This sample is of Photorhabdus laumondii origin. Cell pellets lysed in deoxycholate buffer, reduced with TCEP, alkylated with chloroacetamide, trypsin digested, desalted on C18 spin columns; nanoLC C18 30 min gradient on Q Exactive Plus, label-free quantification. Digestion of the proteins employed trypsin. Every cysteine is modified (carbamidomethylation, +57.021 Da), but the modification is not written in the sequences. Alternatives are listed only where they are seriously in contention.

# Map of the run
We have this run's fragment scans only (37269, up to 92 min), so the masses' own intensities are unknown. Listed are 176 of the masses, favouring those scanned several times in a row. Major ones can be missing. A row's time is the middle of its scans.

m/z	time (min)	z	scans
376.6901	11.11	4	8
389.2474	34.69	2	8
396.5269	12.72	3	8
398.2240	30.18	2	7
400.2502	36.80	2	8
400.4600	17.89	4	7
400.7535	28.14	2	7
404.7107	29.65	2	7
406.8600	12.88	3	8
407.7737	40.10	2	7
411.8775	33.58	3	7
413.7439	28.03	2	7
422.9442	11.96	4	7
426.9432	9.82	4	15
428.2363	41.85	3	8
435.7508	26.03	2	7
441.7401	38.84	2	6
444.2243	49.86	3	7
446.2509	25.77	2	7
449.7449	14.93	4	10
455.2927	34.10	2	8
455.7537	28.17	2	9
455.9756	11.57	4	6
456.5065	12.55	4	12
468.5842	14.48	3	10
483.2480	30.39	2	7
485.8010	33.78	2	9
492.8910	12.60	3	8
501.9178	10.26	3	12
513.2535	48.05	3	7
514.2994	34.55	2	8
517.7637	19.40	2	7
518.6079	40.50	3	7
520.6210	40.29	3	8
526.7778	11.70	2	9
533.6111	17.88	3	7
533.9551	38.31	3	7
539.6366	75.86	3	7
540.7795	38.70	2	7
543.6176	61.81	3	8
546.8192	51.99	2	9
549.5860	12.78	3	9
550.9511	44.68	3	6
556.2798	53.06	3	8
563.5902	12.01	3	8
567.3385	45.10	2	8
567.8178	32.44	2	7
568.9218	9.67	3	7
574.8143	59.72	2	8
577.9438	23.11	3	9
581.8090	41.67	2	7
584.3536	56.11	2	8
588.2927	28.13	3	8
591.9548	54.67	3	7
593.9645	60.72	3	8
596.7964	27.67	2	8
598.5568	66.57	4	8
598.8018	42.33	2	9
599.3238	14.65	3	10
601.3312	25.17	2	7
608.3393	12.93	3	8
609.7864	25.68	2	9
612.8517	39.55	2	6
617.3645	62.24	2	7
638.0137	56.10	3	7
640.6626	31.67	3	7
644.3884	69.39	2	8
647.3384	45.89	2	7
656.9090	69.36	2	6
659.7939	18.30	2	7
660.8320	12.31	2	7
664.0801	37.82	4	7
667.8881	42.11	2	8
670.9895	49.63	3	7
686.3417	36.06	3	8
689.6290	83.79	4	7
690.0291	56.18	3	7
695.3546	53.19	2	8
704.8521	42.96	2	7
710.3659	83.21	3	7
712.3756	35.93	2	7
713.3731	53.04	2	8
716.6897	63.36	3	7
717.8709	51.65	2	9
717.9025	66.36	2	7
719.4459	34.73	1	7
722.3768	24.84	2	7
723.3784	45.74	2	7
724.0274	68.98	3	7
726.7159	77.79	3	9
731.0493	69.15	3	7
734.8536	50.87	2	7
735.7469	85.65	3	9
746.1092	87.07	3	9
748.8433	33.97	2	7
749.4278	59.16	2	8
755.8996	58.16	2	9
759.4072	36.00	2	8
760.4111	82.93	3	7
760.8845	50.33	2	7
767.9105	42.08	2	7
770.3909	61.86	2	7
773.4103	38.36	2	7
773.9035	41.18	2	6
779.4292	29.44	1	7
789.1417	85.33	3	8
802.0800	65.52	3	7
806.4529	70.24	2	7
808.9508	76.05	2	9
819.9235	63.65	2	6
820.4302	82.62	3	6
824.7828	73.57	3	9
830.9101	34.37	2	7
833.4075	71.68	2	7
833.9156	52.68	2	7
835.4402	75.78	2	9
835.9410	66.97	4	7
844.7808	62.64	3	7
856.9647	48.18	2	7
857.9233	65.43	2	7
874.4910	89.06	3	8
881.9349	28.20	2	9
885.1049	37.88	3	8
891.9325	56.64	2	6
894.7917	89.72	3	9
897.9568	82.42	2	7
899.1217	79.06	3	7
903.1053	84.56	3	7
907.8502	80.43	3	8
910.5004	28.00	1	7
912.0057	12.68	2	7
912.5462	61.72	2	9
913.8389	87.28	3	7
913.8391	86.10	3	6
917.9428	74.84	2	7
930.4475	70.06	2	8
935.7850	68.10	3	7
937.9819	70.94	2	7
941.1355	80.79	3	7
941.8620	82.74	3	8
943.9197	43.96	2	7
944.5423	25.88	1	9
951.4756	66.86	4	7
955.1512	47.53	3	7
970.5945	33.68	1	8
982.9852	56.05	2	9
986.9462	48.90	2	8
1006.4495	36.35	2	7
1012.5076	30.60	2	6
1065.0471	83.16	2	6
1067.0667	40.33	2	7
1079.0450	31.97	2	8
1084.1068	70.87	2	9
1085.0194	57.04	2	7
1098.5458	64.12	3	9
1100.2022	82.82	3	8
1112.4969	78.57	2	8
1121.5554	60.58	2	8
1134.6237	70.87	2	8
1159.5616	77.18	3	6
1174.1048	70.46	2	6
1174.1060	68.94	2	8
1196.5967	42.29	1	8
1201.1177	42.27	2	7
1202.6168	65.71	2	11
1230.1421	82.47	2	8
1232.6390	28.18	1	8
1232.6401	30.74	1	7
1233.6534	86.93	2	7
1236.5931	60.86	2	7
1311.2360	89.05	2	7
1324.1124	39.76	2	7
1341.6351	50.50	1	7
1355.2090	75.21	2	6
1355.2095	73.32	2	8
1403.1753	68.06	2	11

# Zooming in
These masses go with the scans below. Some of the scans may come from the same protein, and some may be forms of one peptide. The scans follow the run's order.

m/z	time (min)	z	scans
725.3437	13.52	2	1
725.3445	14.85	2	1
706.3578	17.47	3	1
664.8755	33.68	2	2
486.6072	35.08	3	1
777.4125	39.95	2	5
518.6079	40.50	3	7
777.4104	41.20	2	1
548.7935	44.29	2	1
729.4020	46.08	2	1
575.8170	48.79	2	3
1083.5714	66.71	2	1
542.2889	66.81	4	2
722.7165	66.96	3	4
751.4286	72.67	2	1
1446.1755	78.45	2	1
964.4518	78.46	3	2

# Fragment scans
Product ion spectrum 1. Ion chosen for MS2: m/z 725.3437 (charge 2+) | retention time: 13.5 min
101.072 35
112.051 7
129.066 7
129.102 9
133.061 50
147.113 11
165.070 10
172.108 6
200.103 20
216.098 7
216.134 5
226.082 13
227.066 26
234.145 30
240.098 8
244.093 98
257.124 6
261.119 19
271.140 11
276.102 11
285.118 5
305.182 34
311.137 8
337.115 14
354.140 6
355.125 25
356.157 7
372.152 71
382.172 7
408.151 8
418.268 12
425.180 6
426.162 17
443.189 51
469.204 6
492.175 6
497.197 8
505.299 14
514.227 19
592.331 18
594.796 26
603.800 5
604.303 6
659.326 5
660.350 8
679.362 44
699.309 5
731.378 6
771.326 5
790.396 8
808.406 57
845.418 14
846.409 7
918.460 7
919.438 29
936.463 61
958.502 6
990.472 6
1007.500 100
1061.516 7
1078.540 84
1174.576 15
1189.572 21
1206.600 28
Identified fragments: 101.072 -> Imm-Q | 129.102 -> y1-H2O | 147.113 -> y1 | 172.108 -> internal QA-CO | 200.103 -> internal QA | 216.098 -> a2 | 216.134 -> y2-H2O | 226.082 -> b2-H2O | 227.066 -> b2-NH3 | 234.145 -> y2 | 244.093 -> b2 | 257.124 -> internal QQ | 271.140 -> internal QAA | 305.182 -> y3 | 354.140 -> b3-H2O | 355.125 -> b3-NH3 | 372.152 -> b3 | 418.268 -> y4 | 425.180 -> b4-H2O | 426.162 -> b4-NH3 | 443.189 -> b4 | 497.197 -> b5-NH3 | 505.299 -> y5 | 514.227 -> b5 | 592.331 -> y6 | 594.796 -> y12-H2O++ | 603.800 -> y12++ | 604.303 -> y12++ iso1 | 679.362 -> y7 | 771.326 -> b7 | 790.396 -> y8-H2O | 808.406 -> y8 | 918.460 -> y9-H2O | 919.438 -> y9-NH3 | 936.463 -> y9 | 990.472 -> y10-NH3 | 1007.500 -> y10 | 1061.516 -> y11-NH3 | 1078.540 -> y11 | 1189.572 -> y12-NH3 | 1206.600 -> y12
First choice: DQQAAQESSSLASK
Match probability: 99%
Runners-up: none close
Source protein: Alanine--tRNA ligase (alaS, Q7N7A5)

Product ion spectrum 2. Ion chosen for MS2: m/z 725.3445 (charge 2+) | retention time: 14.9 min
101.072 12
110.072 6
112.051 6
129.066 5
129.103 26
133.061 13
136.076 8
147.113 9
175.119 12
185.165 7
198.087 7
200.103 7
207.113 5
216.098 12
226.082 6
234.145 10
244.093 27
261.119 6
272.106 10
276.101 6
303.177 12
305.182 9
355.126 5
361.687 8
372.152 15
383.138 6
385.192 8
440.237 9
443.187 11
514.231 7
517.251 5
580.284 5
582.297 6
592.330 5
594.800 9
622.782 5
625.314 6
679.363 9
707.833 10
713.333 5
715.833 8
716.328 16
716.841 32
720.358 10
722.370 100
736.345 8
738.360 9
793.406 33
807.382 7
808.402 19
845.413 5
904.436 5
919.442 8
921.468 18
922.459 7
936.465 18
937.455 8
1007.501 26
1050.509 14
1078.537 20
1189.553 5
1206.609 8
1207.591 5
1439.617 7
Same precursor as scan 1. Recurring here: that scan's y2, y3, y6, y7, y8, y9, y10 and y11.
Identified fragments: 101.072 -> Imm-Q | 129.103 -> y1-H2O | 147.113 -> y1 | 216.098 -> a2 | 226.082 -> b2-H2O | 234.145 -> y2 | 244.093 -> b2 | 305.182 -> y3 | 355.126 -> b3-NH3 | 372.152 -> b3 | 443.187 -> b4 | 514.231 -> b5 | 592.330 -> y6 | 594.800 -> y12-H2O++ | 679.363 -> y7 | 808.402 -> y8 | 919.442 -> y9-NH3 | 936.465 -> y9 | 937.455 -> y9 iso1 | 1007.501 -> y10 | 1078.537 -> y11
First choice: DQQAAQESSSLASK
Match probability: 99%
Runners-up: none close
Source protein: Alanine--tRNA ligase (alaS, Q7N7A5)

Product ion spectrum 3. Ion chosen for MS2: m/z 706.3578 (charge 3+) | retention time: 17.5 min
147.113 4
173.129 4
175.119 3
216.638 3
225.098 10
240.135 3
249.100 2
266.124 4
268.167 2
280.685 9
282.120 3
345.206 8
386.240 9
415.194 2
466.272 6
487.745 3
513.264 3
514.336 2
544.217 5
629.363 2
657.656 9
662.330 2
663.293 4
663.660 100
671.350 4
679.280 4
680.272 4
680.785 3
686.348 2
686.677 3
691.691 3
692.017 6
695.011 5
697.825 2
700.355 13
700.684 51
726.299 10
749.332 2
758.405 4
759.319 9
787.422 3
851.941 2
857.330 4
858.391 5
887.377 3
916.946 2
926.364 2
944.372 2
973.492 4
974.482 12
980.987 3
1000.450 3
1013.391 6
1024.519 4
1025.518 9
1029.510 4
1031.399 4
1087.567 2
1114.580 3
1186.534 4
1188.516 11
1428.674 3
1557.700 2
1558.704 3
Identified fragments: 175.119 -> y1 | 415.194 -> y3-NH3 | 700.355 -> precursor-H2O+++ | 700.684 -> precursor-NH3+++ | 973.492 -> b8 | 1087.567 -> y10
First choice: FVQQIELDGSNNAVGLEQR
Match probability: 60%
Runners-up: none close
Source protein: Toxin (GPY51_16375, A0A6L9JQL7), if the peptide is right

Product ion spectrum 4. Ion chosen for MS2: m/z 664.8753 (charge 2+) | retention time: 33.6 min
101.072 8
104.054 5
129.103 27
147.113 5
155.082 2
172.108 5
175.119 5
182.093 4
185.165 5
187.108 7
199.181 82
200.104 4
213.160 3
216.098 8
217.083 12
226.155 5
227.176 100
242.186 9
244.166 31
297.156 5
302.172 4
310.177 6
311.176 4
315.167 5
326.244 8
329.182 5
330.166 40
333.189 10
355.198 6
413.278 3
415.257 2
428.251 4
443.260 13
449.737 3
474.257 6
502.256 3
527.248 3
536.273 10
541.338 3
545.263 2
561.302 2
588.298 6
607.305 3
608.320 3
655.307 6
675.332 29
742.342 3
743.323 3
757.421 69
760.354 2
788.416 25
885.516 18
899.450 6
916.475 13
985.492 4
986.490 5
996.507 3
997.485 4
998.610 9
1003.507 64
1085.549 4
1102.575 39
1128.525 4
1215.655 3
Identified fragments: 101.072 -> Imm-Q | 129.103 -> y1-H2O | 147.113 -> y1 | 185.165 -> internal LV-CO | 187.108 -> internal VS | 199.181 -> a2 | 213.160 -> internal LV | 216.098 -> internal SQ | 226.155 -> y2-H2O | 227.176 -> b2 | 244.166 -> y2 | 297.156 -> internal VSQ-H2O | 311.176 -> internal SQL-H2O | 315.167 -> internal VSQ | 326.244 -> b3 | 329.182 -> internal SQL | 355.198 -> y3-H2O | 413.278 -> b4 | 428.251 -> internal LVSQ | 449.737 -> y8-H2O++ | 474.257 -> y4 | 502.256 -> y9++ | 541.338 -> b5 | 588.298 -> y5 | 675.332 -> y6 | 788.416 -> y7 | 899.450 -> y8-NH3 | 916.475 -> y8 | 985.492 -> y9-H2O | 1003.507 -> y9 | 1102.575 -> y10 | 1215.655 -> y11
First choice: LLVSQLSNTEPK
Match probability: 99%
Runners-up: none close
Source protein: Alanine--tRNA ligase (alaS, Q7N7A5)

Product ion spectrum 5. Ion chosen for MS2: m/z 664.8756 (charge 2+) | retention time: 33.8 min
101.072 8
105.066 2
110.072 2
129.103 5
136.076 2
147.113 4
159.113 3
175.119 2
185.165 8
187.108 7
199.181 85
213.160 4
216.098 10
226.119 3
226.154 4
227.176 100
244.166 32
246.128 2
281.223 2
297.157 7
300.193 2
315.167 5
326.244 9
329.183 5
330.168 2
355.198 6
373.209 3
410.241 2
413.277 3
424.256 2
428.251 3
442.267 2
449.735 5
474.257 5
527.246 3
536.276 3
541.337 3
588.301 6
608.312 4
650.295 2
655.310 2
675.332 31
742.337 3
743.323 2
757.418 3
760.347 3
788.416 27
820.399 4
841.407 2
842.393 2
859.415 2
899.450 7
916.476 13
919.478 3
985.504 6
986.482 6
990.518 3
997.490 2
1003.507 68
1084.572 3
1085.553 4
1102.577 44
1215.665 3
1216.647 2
The same precursor as scan 4 and at about the same time. Shared peaks include scan 4's y4, y5, y6, y7, y8, y9, y10 and y11.
Identified fragments: 101.072 -> Imm-Q | 129.103 -> y1-H2O | 147.113 -> y1 | 159.113 -> internal VS-CO | 185.165 -> internal LV-CO | 187.108 -> internal VS | 199.181 -> a2 | 213.160 -> internal LV | 216.098 -> internal SQ | 226.154 -> y2-H2O | 227.176 -> b2 | 244.166 -> y2 | 297.157 -> internal VSQ-H2O | 300.193 -> internal LVS | 315.167 -> internal VSQ | 326.244 -> b3 | 329.183 -> internal SQL | 355.198 -> y3-H2O | 373.209 -> y3 | 413.277 -> b4 | 428.251 -> internal LVSQ | 449.735 -> y8-H2O++ | 474.257 -> y4 | 541.337 -> b5 | 588.301 -> y5 | 675.332 -> y6 | 788.416 -> y7 | 899.450 -> y8-NH3 | 916.476 -> y8 | 985.504 -> y9-H2O | 986.482 -> y9-NH3 | 1003.507 -> y9 | 1084.572 -> y10-H2O | 1102.577 -> y10 | 1215.665 -> y11
First choice: LLVSQLSNTEPK
Match probability: 99%
Runners-up: none close
Source protein: Alanine--tRNA ligase (alaS, Q7N7A5)
Apparently also in the isolation window: LPQAVAVTMENR (2+, m/z 664.85): 175.119 -> y1 | 410.241 -> b4 | 650.295 -> y5 | 820.399 -> y7 | 919.478 -> y8 | 990.518 -> y9

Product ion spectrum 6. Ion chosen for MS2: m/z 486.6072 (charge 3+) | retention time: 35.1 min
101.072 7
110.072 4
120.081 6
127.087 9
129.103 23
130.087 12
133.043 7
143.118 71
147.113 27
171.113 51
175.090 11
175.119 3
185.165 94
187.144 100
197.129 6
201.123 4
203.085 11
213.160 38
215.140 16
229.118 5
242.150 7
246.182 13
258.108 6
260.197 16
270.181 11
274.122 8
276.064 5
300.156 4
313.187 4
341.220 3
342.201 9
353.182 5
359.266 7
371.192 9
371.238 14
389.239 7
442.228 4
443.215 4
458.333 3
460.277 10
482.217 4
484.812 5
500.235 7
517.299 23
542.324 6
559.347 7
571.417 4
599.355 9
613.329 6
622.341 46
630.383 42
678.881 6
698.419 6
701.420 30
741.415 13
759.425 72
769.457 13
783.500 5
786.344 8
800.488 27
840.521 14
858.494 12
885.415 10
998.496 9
Identified fragments: 101.072 -> a2 | 129.103 -> y1-H2O | 130.087 -> y1-NH3 | 147.113 -> y1 | 258.108 -> b3 | 353.182 -> b4-H2O | 371.192 -> b4 | 613.329 -> y6-NH3
First choice: AGELISSVAQQIGGK
Match probability: 90%
Runners-up: TLCDKGPDIVLVK (confidence 5%)
Source protein: Alanine--tRNA ligase (alaS, Q7N7A5)
Apparently also in the isolation window: AVVAAVAELK (2+, m/z 485.80): 171.113 -> b2 | 260.197 -> y2 | 270.181 -> b3 | 341.220 -> b4 | 389.239 -> y3 | 460.277 -> y4 | 559.347 -> y5 | 630.383 -> y6 | 701.420 -> y7 | 800.488 -> y8

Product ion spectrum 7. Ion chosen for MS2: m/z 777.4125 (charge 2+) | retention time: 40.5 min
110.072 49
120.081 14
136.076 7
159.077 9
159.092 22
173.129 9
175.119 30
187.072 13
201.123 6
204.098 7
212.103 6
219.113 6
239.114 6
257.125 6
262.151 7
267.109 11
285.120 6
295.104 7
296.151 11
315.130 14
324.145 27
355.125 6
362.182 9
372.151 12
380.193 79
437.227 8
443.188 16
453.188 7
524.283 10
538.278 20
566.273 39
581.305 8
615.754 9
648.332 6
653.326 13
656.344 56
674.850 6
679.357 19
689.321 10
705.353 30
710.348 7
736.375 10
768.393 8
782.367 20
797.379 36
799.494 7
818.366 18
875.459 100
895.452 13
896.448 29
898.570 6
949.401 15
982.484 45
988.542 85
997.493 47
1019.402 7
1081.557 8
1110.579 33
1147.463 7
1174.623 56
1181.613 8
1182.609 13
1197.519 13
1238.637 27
Identified fragments: 110.072 -> Imm-H | 159.092 -> Imm-W | 173.129 -> internal TV-CO | 175.119 -> y1 | 201.123 -> internal TV | 239.114 -> internal EH-CO | 267.109 -> internal EH | 296.151 -> internal HW-CO | 324.145 -> internal HW | 362.182 -> b3-H2O | 380.193 -> b3 | 437.227 -> internal HWI | 453.188 -> internal EHW | 538.278 -> a4 | 566.273 -> b4 | 648.332 -> y6 | 656.344 -> y12++ | 679.357 -> b5 | 705.353 -> y7 | 736.375 -> b6 | 875.459 -> y9 | 988.542 -> y10 | 1174.623 -> y11
First choice: IEHWIGLGATVSDR
Match probability: 90%
Runners-up: none close
Source protein: Small ribosomal subunit protein bS16 (rpsP, Q7N7A0)
Apparently also in the isolation window: IGEVHDGAATMDWMEQEQER (3+, m/z 778.00): 689.321 -> y5 | 818.366 -> y6 | 949.401 -> y7 | 1197.519 -> b12

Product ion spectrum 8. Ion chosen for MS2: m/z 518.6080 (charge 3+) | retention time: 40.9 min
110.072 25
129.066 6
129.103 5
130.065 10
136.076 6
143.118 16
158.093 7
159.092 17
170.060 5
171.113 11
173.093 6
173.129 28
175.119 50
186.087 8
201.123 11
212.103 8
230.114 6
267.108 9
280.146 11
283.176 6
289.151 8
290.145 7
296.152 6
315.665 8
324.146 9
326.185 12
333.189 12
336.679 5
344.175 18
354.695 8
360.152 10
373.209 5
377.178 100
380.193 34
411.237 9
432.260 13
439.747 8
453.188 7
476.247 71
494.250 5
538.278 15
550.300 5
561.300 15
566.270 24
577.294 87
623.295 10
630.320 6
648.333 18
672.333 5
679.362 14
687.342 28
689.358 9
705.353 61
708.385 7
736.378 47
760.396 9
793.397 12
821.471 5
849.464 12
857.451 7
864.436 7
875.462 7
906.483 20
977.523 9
The same neutral mass as scan 7, in a different charge state and at about the same time. Shared peaks include scan 7's b3, b4, b5, b6, y1, y6, y7 and y9.
Identified fragments: 110.072 -> Imm-H | 129.066 -> internal GA | 143.118 -> internal IG-CO | 158.093 -> y1-NH3 | 159.092 -> Imm-W | 171.113 -> internal IG | 173.093 -> internal AT | 173.129 -> internal TV-CO | 175.119 -> y1 | 201.123 -> internal TV | 230.114 -> y4-NH3++ | 267.108 -> internal EH | 280.146 -> y5-H2O++ | 289.151 -> y5++ | 290.145 -> y2 | 296.152 -> internal HW-CO | 315.665 -> y6-H2O++ | 324.146 -> internal HW | 344.175 -> y7-H2O++ | 360.152 -> y3-NH3 | 377.178 -> y3 | 380.193 -> b3 | 453.188 -> internal EHW | 476.247 -> y4 | 494.250 -> internal HWIG | 538.278 -> a4 | 566.270 -> b4 | 577.294 -> y5 | 630.320 -> y6-H2O | 648.333 -> y6 | 679.362 -> b5 | 687.342 -> y7-H2O | 705.353 -> y7 | 708.385 -> a6 | 736.378 -> b6 | 821.471 -> a7 | 849.464 -> b7 | 857.451 -> y9-H2O | 875.462 -> y9 | 906.483 -> b8 | 977.523 -> b9
First choice: IEHWIGLGATVSDR
Match probability: 99%
Runners-up: none close
Source protein: Small ribosomal subunit protein bS16 (rpsP, Q7N7A0)

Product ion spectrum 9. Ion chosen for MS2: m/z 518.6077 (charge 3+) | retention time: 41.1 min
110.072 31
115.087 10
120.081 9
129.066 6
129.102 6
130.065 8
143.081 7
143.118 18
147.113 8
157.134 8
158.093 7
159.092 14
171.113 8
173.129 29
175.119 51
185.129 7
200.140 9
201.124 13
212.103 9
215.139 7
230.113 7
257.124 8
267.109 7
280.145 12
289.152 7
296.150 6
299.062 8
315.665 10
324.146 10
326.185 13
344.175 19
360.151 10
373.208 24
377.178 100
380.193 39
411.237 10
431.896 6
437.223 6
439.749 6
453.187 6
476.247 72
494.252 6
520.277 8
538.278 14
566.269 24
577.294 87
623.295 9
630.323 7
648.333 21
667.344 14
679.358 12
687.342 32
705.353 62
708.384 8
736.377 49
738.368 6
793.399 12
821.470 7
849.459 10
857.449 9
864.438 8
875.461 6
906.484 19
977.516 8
The same precursor as scan 8 and at about the same time. Shared peaks include scan 8's y1, y3, y4, y5, y5++, y6, y7 and y9.
Identified fragments: 110.072 -> Imm-H | 129.066 -> internal GA | 143.118 -> internal IG-CO | 158.093 -> y1-NH3 | 159.092 -> Imm-W | 171.113 -> internal IG | 173.129 -> internal TV-CO | 175.119 -> y1 | 201.124 -> internal TV | 215.139 -> a2 | 230.113 -> y4-NH3++ | 267.109 -> internal EH | 280.145 -> y5-H2O++ | 289.152 -> y5++ | 296.150 -> internal HW-CO | 315.665 -> y6-H2O++ | 324.146 -> internal HW | 344.175 -> y7-H2O++ | 360.151 -> y3-NH3 | 377.178 -> y3 | 380.193 -> b3 | 437.223 -> internal HWI | 453.187 -> internal EHW | 476.247 -> y4 | 494.252 -> internal HWIG | 538.278 -> a4 | 566.269 -> b4 | 577.294 -> y5 | 630.323 -> y6-H2O | 648.333 -> y6 | 679.358 -> b5 | 687.342 -> y7-H2O | 705.353 -> y7 | 708.384 -> a6 | 736.377 -> b6 | 821.470 -> a7 | 849.459 -> b7 | 857.449 -> y9-H2O | 875.461 -> y9 | 906.484 -> b8 | 977.516 -> b9
First choice: IEHWIGLGATVSDR
Match probability: 99%
Runners-up: none close
Source protein: Small ribosomal subunit protein bS16 (rpsP, Q7N7A0)

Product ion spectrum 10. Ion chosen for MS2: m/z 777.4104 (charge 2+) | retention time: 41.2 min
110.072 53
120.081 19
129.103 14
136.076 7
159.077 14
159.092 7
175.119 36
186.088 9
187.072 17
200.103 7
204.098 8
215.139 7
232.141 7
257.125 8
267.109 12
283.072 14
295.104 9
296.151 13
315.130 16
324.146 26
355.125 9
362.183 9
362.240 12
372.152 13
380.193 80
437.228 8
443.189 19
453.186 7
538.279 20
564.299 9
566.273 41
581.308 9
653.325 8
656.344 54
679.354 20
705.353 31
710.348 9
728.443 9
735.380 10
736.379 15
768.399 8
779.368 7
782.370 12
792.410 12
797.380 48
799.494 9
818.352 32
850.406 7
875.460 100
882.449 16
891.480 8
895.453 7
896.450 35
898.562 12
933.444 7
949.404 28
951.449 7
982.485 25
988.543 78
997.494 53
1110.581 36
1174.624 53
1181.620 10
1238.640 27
The same neutral mass as scan 8, in a different charge state and at about the same time. The peaks in common include scan 8's b3, b4, b5, b6, y1, y7 and y9.
Identified fragments: 110.072 -> Imm-H | 159.092 -> Imm-W | 175.119 -> y1 | 215.139 -> a2 | 267.109 -> internal EH | 296.151 -> internal HW-CO | 324.146 -> internal HW | 362.183 -> b3-H2O | 380.193 -> b3 | 437.228 -> internal HWI | 453.186 -> internal EHW | 538.279 -> a4 | 566.273 -> b4 | 656.344 -> y12++ | 679.354 -> b5 | 705.353 -> y7 | 736.379 -> b6 | 768.399 -> precursor-H2O++ | 875.460 -> y9 | 988.543 -> y10 | 1174.624 -> y11
First choice: IEHWIGLGATVSDR
Match probability: 99%
Runners-up: none close
Source protein: Small ribosomal subunit protein bS16 (rpsP, Q7N7A0)

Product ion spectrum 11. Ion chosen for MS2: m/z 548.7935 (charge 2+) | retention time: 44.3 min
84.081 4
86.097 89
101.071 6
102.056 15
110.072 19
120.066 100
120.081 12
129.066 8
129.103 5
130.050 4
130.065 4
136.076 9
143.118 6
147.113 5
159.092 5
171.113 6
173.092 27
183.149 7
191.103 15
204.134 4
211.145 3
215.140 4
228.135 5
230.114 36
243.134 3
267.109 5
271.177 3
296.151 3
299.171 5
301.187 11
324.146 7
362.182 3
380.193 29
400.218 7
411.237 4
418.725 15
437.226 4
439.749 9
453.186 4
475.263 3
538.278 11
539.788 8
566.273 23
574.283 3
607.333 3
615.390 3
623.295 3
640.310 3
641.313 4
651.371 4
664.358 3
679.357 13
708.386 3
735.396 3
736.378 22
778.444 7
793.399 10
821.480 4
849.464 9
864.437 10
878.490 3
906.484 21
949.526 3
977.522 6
Relative to scan 9, this peptide measures about 457.23 Da lighter. The peaks in common include scan 9's b3, b4, b5, b6, b7, b8 and b9. Shifted by that mass: that scan's y5 to 120.066 (y1 here), y6 to 191.103 (y2 here).
Identified fragments: 86.097 -> Imm-L/I | 101.071 -> internal GA-CO | 102.056 -> y1-H2O | 110.072 -> Imm-H | 120.066 -> y1 | 129.066 -> internal GA | 143.118 -> internal IG-CO | 159.092 -> Imm-W | 171.113 -> internal IG | 173.092 -> y2-H2O | 191.103 -> y2 | 215.140 -> a2 | 228.135 -> internal GLG | 230.114 -> y3-H2O | 243.134 -> b2 | 267.109 -> internal EH | 296.151 -> internal HW-CO | 299.171 -> internal GLGA | 324.146 -> internal HW | 362.182 -> b3-H2O | 380.193 -> b3 | 400.218 -> y5-H2O | 418.725 -> y8-H2O++ | 437.226 -> internal HWI | 453.186 -> internal EHW | 538.278 -> a4 | 539.788 -> precursor-H2O++ | 566.273 -> b4 | 651.371 -> a5 | 679.357 -> b5 | 708.386 -> a6 | 736.378 -> b6 | 849.464 -> b7 | 878.490 -> a8 | 906.484 -> b8 | 949.526 -> a9 | 977.522 -> b9
First choice: IEHWIGLGAT
Match probability: 99%
Runners-up: none close
Source protein: Small ribosomal subunit protein bS16 (rpsP, Q7N7A0)

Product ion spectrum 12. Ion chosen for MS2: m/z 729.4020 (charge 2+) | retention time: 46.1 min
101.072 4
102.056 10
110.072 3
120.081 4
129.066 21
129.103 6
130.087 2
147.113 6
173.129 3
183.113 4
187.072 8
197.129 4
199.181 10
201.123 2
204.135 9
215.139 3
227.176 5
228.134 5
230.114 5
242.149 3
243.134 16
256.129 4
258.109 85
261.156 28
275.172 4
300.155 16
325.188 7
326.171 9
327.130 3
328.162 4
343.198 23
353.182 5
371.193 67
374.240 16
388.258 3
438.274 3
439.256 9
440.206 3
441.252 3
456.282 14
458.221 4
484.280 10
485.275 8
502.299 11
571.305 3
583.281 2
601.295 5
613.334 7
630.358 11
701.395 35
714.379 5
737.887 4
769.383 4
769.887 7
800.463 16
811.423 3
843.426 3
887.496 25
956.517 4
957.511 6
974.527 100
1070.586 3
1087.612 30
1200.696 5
Same neutral mass as scan 6, in a different charge state, but 11 min later. The peaks in common include scan 6's b3, b4 and y1.
Identified fragments: 101.072 -> a2 | 102.056 -> Imm-E | 129.066 -> b2 | 129.103 -> y1-H2O | 130.087 -> y1-NH3 | 147.113 -> y1 | 173.129 -> internal IS-CO | 183.113 -> internal IS-H2O | 187.072 -> internal GE | 199.181 -> internal LI-CO | 201.123 -> internal IS | 204.135 -> y2 | 215.139 -> internal EL-CO | 227.176 -> internal LI | 228.134 -> internal IGG | 230.114 -> a3 | 242.149 -> internal QI | 243.134 -> internal EL | 258.109 -> b3 | 261.156 -> y3 | 300.155 -> internal GEL | 328.162 -> internal AQQ | 343.198 -> a4 | 353.182 -> b4-H2O | 371.193 -> b4 | 374.240 -> y4 | 441.252 -> internal AQQI | 456.282 -> a5 | 484.280 -> b5 | 485.275 -> y5-NH3 | 502.299 -> y5 | 571.305 -> b6 | 613.334 -> y6-NH3 | 630.358 -> y6 | 701.395 -> y7 | 800.463 -> y8 | 887.496 -> y9 | 974.527 -> y10 | 1070.586 -> y11-NH3 | 1087.612 -> y11 | 1200.696 -> y12
First choice: AGELISSVAQQIGGK
Match probability: 99%
Runners-up: none close
Source protein: Alanine--tRNA ligase (alaS, Q7N7A5)

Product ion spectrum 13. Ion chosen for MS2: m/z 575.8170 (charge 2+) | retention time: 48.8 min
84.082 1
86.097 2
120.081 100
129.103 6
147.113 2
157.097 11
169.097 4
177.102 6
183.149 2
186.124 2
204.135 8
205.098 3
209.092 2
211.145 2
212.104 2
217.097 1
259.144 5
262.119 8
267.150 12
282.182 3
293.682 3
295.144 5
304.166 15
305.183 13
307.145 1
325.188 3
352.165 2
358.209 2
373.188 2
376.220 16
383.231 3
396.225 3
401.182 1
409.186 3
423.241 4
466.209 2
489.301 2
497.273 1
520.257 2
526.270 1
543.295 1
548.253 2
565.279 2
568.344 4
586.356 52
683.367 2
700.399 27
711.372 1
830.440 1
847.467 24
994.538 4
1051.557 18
Identified fragments: 84.082 -> Imm-K-NH3 | 86.097 -> Imm-L/I | 120.081 -> Imm-F | 129.103 -> a2 | 147.113 -> y1 | 157.097 -> b2 | 177.102 -> internal GF-CO | 183.149 -> internal PI-CO | 186.124 -> y2-H2O | 204.135 -> y2 | 205.098 -> internal GF | 211.145 -> internal PI | 212.104 -> internal NP | 262.119 -> internal FN | 267.150 -> internal FF-CO | 282.182 -> internal PIA | 293.682 -> y6++ | 295.144 -> internal FF | 304.166 -> b3 | 305.183 -> y3 | 325.188 -> internal NPI | 352.165 -> internal GFF | 358.209 -> y4-H2O | 376.220 -> y4 | 383.231 -> internal PIAT | 396.225 -> internal NPIA | 409.186 -> internal FFN | 466.209 -> internal GFFN | 489.301 -> y5 | 548.253 -> b5-NH3 | 565.279 -> b5 | 568.344 -> y6-H2O | 586.356 -> y6 | 683.367 -> y7-NH3 | 700.399 -> y7 | 830.440 -> y8-NH3 | 847.467 -> y8 | 994.538 -> y9 | 1051.557 -> y10
First choice: VGFFNPIATGK
Match probability: 99%
Runners-up: none close
Source protein: Small ribosomal subunit protein bS16 (rpsP, Q7N7A0)

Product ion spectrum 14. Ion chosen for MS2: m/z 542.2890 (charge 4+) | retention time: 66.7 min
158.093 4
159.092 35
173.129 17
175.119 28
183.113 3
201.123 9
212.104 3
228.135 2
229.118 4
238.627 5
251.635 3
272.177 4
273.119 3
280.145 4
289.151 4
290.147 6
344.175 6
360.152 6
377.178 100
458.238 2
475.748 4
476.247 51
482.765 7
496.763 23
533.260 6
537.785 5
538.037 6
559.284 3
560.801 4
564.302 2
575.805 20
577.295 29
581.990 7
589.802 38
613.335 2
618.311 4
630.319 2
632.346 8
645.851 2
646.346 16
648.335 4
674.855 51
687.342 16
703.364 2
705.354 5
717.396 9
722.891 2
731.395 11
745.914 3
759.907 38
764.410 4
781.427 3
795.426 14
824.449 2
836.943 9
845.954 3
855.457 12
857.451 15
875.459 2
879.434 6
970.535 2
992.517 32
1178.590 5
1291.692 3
Relative to scan 7, this peptide measures about 612.32 Da heavier. Shared peaks include that scan's y1, y6, y7 and y9. Moved by the same mass: that scan's b3 to 992.517 (b8 here), b4 to 1178.590 (b9 here), b5 to 1291.692 (b10 here).
Identified fragments: 158.093 -> y1-NH3 | 159.092 -> Imm-W | 175.119 -> y1 | 201.123 -> a2 | 228.135 -> internal GLG | 229.118 -> b2 | 238.627 -> y4++ | 273.119 -> y2-NH3 | 280.145 -> y5-H2O++ | 289.151 -> y5++ | 290.147 -> y2 | 344.175 -> y7-H2O++ | 360.152 -> y3-NH3 | 377.178 -> y3 | 458.238 -> y4-H2O | 476.247 -> y4 | 496.763 -> b8++ | 537.785 -> precursor-H2O++++ | 538.037 -> precursor-NH3++++ | 559.284 -> y5-H2O | 564.302 -> b15+++ | 577.295 -> y5 | 589.802 -> b9++ | 613.335 -> b5 | 630.319 -> y6-H2O | 646.346 -> b10++ | 648.335 -> y6 | 674.855 -> b11++ | 687.342 -> y7-H2O | 705.354 -> y7 | 722.891 -> b12-NH3++ | 731.395 -> b12++ | 759.907 -> b13++ | 795.426 -> b14++ | 836.943 -> b15-H2O++ | 845.954 -> b15++ | 855.457 -> b7 | 857.451 -> y9-H2O | 875.459 -> y9 | 970.535 -> y10-H2O | 992.517 -> b8 | 1178.590 -> b9 | 1291.692 -> b10
First choice: LDLDRIEHWIGLGATVSDR
Match probability: 99%
Runners-up: none close
Source protein: Small ribosomal subunit protein bS16 (rpsP, Q7N7A0)

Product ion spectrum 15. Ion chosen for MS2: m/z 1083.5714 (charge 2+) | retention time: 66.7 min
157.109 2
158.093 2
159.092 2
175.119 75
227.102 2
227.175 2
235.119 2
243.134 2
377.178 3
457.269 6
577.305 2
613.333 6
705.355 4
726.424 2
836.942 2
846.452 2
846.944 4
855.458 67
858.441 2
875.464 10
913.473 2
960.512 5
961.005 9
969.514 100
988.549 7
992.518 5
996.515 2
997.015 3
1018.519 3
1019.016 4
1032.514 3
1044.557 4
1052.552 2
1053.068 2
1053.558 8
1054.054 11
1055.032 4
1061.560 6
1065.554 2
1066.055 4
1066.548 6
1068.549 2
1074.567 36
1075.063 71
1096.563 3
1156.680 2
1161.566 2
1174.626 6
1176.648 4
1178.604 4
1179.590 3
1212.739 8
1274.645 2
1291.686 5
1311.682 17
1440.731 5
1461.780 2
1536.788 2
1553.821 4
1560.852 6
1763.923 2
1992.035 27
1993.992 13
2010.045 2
The same neutral mass as scan 14, in a different charge state and at about the same time. Shared peaks include scan 14's b8, b9, b10, y1, y3, y5, y7 and y9.
Identified fragments: 157.109 -> y1-H2O | 158.093 -> y1-NH3 | 159.092 -> Imm-W | 175.119 -> y1 | 243.134 -> internal IE | 377.178 -> y3 | 577.305 -> y5 | 613.333 -> b5 | 705.355 -> y7 | 726.424 -> b6 | 836.942 -> b15-H2O++ | 846.452 -> y15-H2O++ | 846.944 -> y15-NH3++ | 855.458 -> b7 | 858.441 -> y9-NH3 | 875.464 -> y9 | 960.512 -> y17-H2O++ | 961.005 -> y17-NH3++ | 969.514 -> y17++ | 988.549 -> y10 | 992.518 -> b8 | 996.515 -> b18++ | 997.015 -> b18++ iso1 | 1018.519 -> y18-NH3++ | 1019.016 -> y18-NH3++ iso1 | 1074.567 -> precursor-H2O++ | 1075.063 -> precursor-NH3++ | 1161.566 -> b9-NH3 | 1174.626 -> y11 | 1178.604 -> b9 | 1179.590 -> b9 iso1 | 1274.645 -> b10-NH3 | 1291.686 -> b10 | 1311.682 -> y12 | 1440.731 -> y13 | 1461.780 -> b12 | 1536.788 -> y14-NH3 | 1553.821 -> y14 | 1992.035 -> b18
First choice: LDLDRIEHWIGLGATVSDR
Match probability: 99%
Runners-up: none close
Source protein: Small ribosomal subunit protein bS16 (rpsP, Q7N7A0)

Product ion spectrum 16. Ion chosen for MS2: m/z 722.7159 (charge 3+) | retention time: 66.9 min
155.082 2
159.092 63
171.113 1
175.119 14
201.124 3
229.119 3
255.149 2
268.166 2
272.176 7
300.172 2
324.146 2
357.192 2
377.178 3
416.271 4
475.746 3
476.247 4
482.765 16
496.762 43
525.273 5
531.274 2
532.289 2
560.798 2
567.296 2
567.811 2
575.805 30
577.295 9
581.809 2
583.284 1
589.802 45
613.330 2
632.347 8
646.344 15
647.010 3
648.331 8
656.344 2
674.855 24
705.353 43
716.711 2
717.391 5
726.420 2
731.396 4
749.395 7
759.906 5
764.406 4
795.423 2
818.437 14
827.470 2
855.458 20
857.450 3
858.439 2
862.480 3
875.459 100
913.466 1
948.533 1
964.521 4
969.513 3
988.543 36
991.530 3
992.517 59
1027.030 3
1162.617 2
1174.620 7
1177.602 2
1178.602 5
The same neutral mass as scan 14, in a different charge state and at about the same time. Shared peaks include scan 14's b14++, y1, y3, y4, y5, y6, y7 and y9.
Identified fragments: 159.092 -> Imm-W | 171.113 -> internal IG | 175.119 -> y1 | 201.124 -> a2 | 229.119 -> b2 | 272.176 -> internal WI-CO | 300.172 -> internal WI | 324.146 -> internal HW | 357.192 -> internal WIG | 377.178 -> y3 | 476.247 -> y4 | 496.762 -> b8++ | 577.295 -> y5 | 589.802 -> b9++ | 613.330 -> b5 | 646.344 -> b10++ | 648.331 -> y6 | 656.344 -> y12++ | 674.855 -> b11++ | 705.353 -> y7 | 716.711 -> precursor-H2O+++ | 726.420 -> b6 | 731.396 -> b12++ | 759.906 -> b13++ | 795.423 -> b14++ | 818.437 -> y8 | 827.470 -> a7 | 855.458 -> b7 | 857.450 -> y9-H2O | 858.439 -> y9-NH3 | 875.459 -> y9 | 964.521 -> a8 | 969.513 -> y17++ | 988.543 -> y10 | 992.517 -> b8 | 1027.030 -> y18++ | 1174.620 -> y11 | 1178.602 -> b9
First choice: LDLDRIEHWIGLGATVSDR
Match probability: 99%
Runners-up: none close
Source protein: Small ribosomal subunit protein bS16 (rpsP, Q7N7A0)

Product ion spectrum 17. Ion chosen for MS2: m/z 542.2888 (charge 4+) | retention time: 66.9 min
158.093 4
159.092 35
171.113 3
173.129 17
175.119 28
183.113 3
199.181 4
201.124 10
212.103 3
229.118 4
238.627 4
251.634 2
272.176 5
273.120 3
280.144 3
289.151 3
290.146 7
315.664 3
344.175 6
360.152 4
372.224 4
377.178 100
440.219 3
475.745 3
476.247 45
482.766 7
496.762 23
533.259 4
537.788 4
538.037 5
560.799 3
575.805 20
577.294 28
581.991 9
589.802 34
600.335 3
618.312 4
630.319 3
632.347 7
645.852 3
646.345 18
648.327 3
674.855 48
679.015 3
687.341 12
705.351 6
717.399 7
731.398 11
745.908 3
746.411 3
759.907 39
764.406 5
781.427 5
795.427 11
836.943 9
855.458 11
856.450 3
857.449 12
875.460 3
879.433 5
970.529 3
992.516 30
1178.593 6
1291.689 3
The same neutral mass as scan 16, at another charge and at about the same time. The peaks in common include that scan's b14++, y1, y3, y4, y5, y6, y7 and y9.
Identified fragments: 158.093 -> y1-NH3 | 159.092 -> Imm-W | 171.113 -> internal IG | 175.119 -> y1 | 201.124 -> a2 | 229.118 -> b2 | 238.627 -> y4++ | 273.120 -> y2-NH3 | 280.144 -> y5-H2O++ | 289.151 -> y5++ | 290.146 -> y2 | 315.664 -> y6-H2O++ | 344.175 -> y7-H2O++ | 360.152 -> y3-NH3 | 377.178 -> y3 | 476.247 -> y4 | 496.762 -> b8++ | 537.788 -> precursor-H2O++++ | 538.037 -> precursor-NH3++++ | 577.294 -> y5 | 589.802 -> b9++ | 630.319 -> y6-H2O | 646.345 -> b10++ | 648.327 -> y6 | 674.855 -> b11++ | 687.341 -> y7-H2O | 705.351 -> y7 | 731.398 -> b12++ | 759.907 -> b13++ | 795.427 -> b14++ | 836.943 -> b15-H2O++ | 855.458 -> b7 | 856.450 -> b7 iso1 | 857.449 -> y9-H2O | 875.460 -> y9 | 970.529 -> y10-H2O | 992.516 -> b8 | 1178.593 -> b9 | 1291.689 -> b10
First choice: LDLDRIEHWIGLGATVSDR
Match probability: 99%
Runners-up: none close
Source protein: Small ribosomal subunit protein bS16 (rpsP, Q7N7A0)

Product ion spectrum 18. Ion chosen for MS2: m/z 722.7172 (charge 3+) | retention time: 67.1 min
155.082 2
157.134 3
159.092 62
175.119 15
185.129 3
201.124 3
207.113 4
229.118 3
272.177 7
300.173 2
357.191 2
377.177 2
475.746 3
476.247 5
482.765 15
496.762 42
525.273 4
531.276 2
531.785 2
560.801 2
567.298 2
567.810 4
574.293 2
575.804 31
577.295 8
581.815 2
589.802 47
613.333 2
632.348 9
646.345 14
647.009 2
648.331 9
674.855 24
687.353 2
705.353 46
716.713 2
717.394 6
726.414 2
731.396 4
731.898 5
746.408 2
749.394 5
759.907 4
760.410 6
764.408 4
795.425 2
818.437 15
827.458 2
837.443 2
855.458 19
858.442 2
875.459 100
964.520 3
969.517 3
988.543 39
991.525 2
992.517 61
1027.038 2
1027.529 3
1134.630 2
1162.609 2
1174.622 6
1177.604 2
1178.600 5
Same neutral mass as scan 15, in a different charge state and at about the same time. The peaks in common include that scan's y1, y3, y5, y7, y9, y10, y11 and y17++.
Identified fragments: 159.092 -> Imm-W | 175.119 -> y1 | 201.124 -> a2 | 229.118 -> b2 | 272.177 -> internal WI-CO | 300.173 -> internal WI | 357.191 -> internal WIG | 377.177 -> y3 | 476.247 -> y4 | 496.762 -> b8++ | 577.295 -> y5 | 589.802 -> b9++ | 613.333 -> b5 | 646.345 -> b10++ | 648.331 -> y6 | 674.855 -> b11++ | 705.353 -> y7 | 716.713 -> precursor-H2O+++ | 726.414 -> b6 | 731.396 -> b12++ | 731.898 -> b12++ iso1 | 759.907 -> b13++ | 760.410 -> b13++ iso1 | 795.425 -> b14++ | 818.437 -> y8 | 827.458 -> a7 | 837.443 -> b7-H2O | 855.458 -> b7 | 875.459 -> y9 | 964.520 -> a8 | 969.517 -> y17++ | 988.543 -> y10 | 992.517 -> b8 | 1174.622 -> y11 | 1178.600 -> b9
First choice: LDLDRIEHWIGLGATVSDR
Match probability: 99%
Runners-up: none close
Source protein: Small ribosomal subunit protein bS16 (rpsP, Q7N7A0)

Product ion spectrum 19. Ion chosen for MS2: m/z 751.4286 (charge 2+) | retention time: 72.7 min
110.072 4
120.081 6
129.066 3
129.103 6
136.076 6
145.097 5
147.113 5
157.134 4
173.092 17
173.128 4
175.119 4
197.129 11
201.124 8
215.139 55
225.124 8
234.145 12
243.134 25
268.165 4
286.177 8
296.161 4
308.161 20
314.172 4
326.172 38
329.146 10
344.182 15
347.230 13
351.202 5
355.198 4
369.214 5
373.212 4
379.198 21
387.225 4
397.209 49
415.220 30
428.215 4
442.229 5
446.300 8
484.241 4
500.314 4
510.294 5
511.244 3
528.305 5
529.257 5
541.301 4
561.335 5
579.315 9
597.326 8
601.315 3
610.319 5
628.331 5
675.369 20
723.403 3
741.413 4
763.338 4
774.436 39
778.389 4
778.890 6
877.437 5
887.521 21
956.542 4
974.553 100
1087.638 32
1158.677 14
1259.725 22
Identified fragments: 129.103 -> y1-H2O | 145.097 -> internal TA-CO | 147.113 -> y1 | 173.092 -> internal TA | 173.128 -> internal IS-CO | 201.124 -> internal IS | 215.139 -> a2 | 225.124 -> b2-H2O | 234.145 -> y2 | 243.134 -> b2 | 268.165 -> internal ITA-H2O | 286.177 -> internal ITA | 326.172 -> b3-H2O | 329.146 -> internal VND | 344.182 -> b3 | 347.230 -> y3 | 373.212 -> internal TAIS | 387.225 -> a4 | 397.209 -> b4-H2O | 415.220 -> b4 | 428.215 -> internal VNDV | 442.229 -> internal IVND | 446.300 -> y4 | 500.314 -> a5 | 510.294 -> b5-H2O | 528.305 -> b5 | 597.326 -> b6-H2O | 675.369 -> y6 | 774.436 -> y7 | 887.521 -> y8 | 956.542 -> y9-H2O | 974.553 -> y9 | 1087.638 -> y10 | 1158.677 -> y11 | 1259.725 -> y12
First choice: EITAISIVNDVLSK
Match probability: 99%
Runners-up: none close
Source protein: Toxin (GPY51_16375, A0A6L9JQL7)

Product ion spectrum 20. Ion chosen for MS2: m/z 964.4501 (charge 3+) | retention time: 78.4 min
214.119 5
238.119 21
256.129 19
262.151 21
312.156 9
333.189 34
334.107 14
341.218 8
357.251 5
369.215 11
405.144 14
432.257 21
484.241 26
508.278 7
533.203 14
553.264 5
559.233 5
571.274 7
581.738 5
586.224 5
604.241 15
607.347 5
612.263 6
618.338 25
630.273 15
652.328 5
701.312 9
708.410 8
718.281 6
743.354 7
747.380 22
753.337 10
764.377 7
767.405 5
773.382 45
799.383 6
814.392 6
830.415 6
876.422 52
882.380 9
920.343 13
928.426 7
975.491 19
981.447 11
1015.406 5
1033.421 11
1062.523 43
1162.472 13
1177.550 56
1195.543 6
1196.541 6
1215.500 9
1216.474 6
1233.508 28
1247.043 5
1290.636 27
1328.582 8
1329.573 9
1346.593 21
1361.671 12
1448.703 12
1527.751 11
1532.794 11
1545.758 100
Identified fragments: 238.119 -> internal PSA-H2O | 256.129 -> internal PSA | 262.151 -> y2 | 333.189 -> y3 | 334.107 -> b3 | 369.215 -> internal ALPS | 405.144 -> b4 | 432.257 -> y4 | 484.241 -> internal PSALD | 533.203 -> b5 | 571.274 -> internal PSALDS | 604.241 -> b6 | 618.338 -> y5 | 718.281 -> b8 | 747.380 -> y6 | 764.377 -> y14-H2O++ | 773.382 -> y14++ | 876.422 -> y7 | 920.343 -> b10 | 975.491 -> y8 | 1033.421 -> b11 | 1062.523 -> y9 | 1162.472 -> b12 | 1177.550 -> y10 | 1215.500 -> b13-H2O | 1216.474 -> b13-NH3 | 1233.508 -> b13 | 1290.636 -> y11 | 1328.582 -> b14-H2O | 1329.573 -> b14-NH3 | 1346.593 -> b14 | 1361.671 -> y12 | 1448.703 -> y13 | 1527.751 -> y14-H2O | 1545.758 -> y14
First choice: SDMAQAGGSDIEALPSALDSVEEWVASR
Match probability: 99%
Runners-up: none close
Source protein: Alanine--tRNA ligase (alaS, Q7N7A5)

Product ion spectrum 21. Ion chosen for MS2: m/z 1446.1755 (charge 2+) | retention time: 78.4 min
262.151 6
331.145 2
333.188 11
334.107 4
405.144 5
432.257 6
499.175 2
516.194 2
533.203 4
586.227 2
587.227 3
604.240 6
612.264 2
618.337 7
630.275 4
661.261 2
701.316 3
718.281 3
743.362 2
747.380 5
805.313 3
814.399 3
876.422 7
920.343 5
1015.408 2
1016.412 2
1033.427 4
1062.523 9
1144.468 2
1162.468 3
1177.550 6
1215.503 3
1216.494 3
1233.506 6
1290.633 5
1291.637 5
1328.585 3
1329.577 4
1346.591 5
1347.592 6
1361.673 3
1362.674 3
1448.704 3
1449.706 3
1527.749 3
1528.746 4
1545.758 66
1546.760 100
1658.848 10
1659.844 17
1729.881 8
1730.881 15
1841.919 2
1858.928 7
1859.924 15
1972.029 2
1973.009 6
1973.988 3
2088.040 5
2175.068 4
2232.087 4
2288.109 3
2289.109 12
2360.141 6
Same neutral mass as scan 20, at another charge and at about the same time. Shared peaks include scan 20's y6, y7, y9, y10, y11, y12, y13 and y14.
Identified fragments: 262.151 -> y2 | 331.145 -> internal MAQ | 333.188 -> y3 | 334.107 -> b3 | 405.144 -> b4 | 432.257 -> y4 | 533.203 -> b5 | 586.227 -> b6-H2O | 604.240 -> b6 | 618.337 -> y5 | 661.261 -> b7 | 718.281 -> b8 | 747.380 -> y6 | 805.313 -> b9 | 876.422 -> y7 | 920.343 -> b10 | 1015.408 -> b11-H2O | 1016.412 -> b11-H2O iso1 | 1033.427 -> b11 | 1062.523 -> y9 | 1144.468 -> b12-H2O | 1162.468 -> b12 | 1177.550 -> y10 | 1215.503 -> b13-H2O | 1216.494 -> b13-H2O iso1 | 1233.506 -> b13 | 1290.633 -> y11 | 1291.637 -> y11 iso1 | 1328.585 -> b14-H2O | 1329.577 -> b14-H2O iso1 | 1346.591 -> b14 | 1347.592 -> b14 iso1 | 1361.673 -> y12 | 1362.674 -> y12 iso1 | 1448.704 -> y13 | 1449.706 -> y13 iso1 | 1527.749 -> y14-H2O | 1528.746 -> y14-H2O iso1 | 1545.758 -> y14 | 1546.760 -> y14 iso1 | 1658.848 -> y15 | 1659.844 -> y15 iso1 | 1729.881 -> y16 | 1730.881 -> y16 iso1 | 1858.928 -> y17 | 1859.924 -> y17 iso1 | 2288.109 -> y22
First choice: SDMAQAGGSDIEALPSALDSVEEWVASR
Match probability: 99%
Runners-up: none close
Source protein: Alanine--tRNA ligase (alaS, Q7N7A5)

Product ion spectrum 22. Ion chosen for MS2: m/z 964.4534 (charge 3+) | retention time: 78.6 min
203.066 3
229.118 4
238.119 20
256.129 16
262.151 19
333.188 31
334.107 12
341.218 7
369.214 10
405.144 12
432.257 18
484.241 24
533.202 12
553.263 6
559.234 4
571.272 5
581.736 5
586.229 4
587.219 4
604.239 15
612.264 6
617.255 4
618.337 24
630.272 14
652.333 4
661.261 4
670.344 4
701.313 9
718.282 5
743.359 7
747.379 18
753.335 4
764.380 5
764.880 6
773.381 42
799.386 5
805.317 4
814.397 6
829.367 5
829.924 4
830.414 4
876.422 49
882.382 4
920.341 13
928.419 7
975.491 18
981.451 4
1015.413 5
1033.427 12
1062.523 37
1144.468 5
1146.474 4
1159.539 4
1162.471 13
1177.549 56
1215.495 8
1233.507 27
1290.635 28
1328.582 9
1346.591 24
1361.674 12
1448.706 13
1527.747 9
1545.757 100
Same neutral mass as scan 21, at another charge and at about the same time. Recurring here: that scan's y6, y7, y9, y10, y11, y12, y13 and y14.
Identified fragments: 203.066 -> b2 | 229.118 -> internal DI | 238.119 -> internal PSA-H2O | 256.129 -> internal PSA | 262.151 -> y2 | 333.188 -> y3 | 334.107 -> b3 | 369.214 -> internal ALPS | 405.144 -> b4 | 432.257 -> y4 | 484.241 -> internal PSALD | 533.202 -> b5 | 571.272 -> internal PSALDS | 586.229 -> b6-H2O | 587.219 -> b6-NH3 | 604.239 -> b6 | 618.337 -> y5 | 661.261 -> b7 | 718.282 -> b8 | 747.379 -> y6 | 764.380 -> y14-H2O++ | 764.880 -> y14-H2O++ iso1 | 773.381 -> y14++ | 805.317 -> b9 | 829.924 -> y15++ | 830.414 -> y15++ iso1 | 876.422 -> y7 | 920.341 -> b10 | 975.491 -> y8 | 1015.413 -> b11-H2O | 1033.427 -> b11 | 1062.523 -> y9 | 1144.468 -> b12-H2O | 1159.539 -> y10-H2O | 1162.471 -> b12 | 1177.549 -> y10 | 1215.495 -> b13-H2O | 1233.507 -> b13 | 1290.635 -> y11 | 1328.582 -> b14-H2O | 1346.591 -> b14 | 1361.674 -> y12 | 1448.706 -> y13 | 1527.747 -> y14-H2O | 1545.757 -> y14
First choice: SDMAQAGGSDIEALPSALDSVEEWVASR
Match probability: 99%
Runners-up: none close
Source protein: Alanine--tRNA ligase (alaS, Q7N7A5)

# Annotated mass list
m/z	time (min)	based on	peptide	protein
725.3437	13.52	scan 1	DQQAAQESSSLASK	alaS
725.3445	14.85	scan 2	DQQAAQESSSLASK	alaS
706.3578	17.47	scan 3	FVQQIELDGSNNAVGLEQR (uncertain)	Toxin (A0A6L9JQL7), if the peptide is right
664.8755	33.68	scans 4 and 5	LLVSQLSNTEPK	alaS
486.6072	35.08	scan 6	AGELISSVAQQIGGK	alaS
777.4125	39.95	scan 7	IEHWIGLGATVSDR	rpsP
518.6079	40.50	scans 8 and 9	IEHWIGLGATVSDR	rpsP
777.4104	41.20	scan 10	IEHWIGLGATVSDR	rpsP
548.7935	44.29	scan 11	IEHWIGLGAT	rpsP
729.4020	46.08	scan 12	AGELISSVAQQIGGK	alaS
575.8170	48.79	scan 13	VGFFNPIATGK	rpsP
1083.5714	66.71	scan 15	LDLDRIEHWIGLGATVSDR	rpsP
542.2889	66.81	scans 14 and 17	LDLDRIEHWIGLGATVSDR	rpsP
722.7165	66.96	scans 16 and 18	LDLDRIEHWIGLGATVSDR	rpsP
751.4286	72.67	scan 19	EITAISIVNDVLSK	Toxin (A0A6L9JQL7)
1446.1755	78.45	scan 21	SDMAQAGGSDIEALPSALDSVEEWVASR	alaS
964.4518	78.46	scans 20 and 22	SDMAQAGGSDIEALPSALDSVEEWVASR	alaS

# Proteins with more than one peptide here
- Scans 1, 2, 4, 5, 6, 12, 20, 21 and 22: 4 peptides of Alanine--tRNA ligase (alaS, Q7N7A5). These scans cover residues 752-765, 774-785, 829-843 and 848-875 of its 876 residues.
- Scans 7, 8, 9, 10, 11, 13, 14, 15, 16, 17 and 18: 4 peptides of Small ribosomal subunit protein bS16 (rpsP, Q7N7A0). These scans cover residues 36-46 and 52-70 of its 82 residues.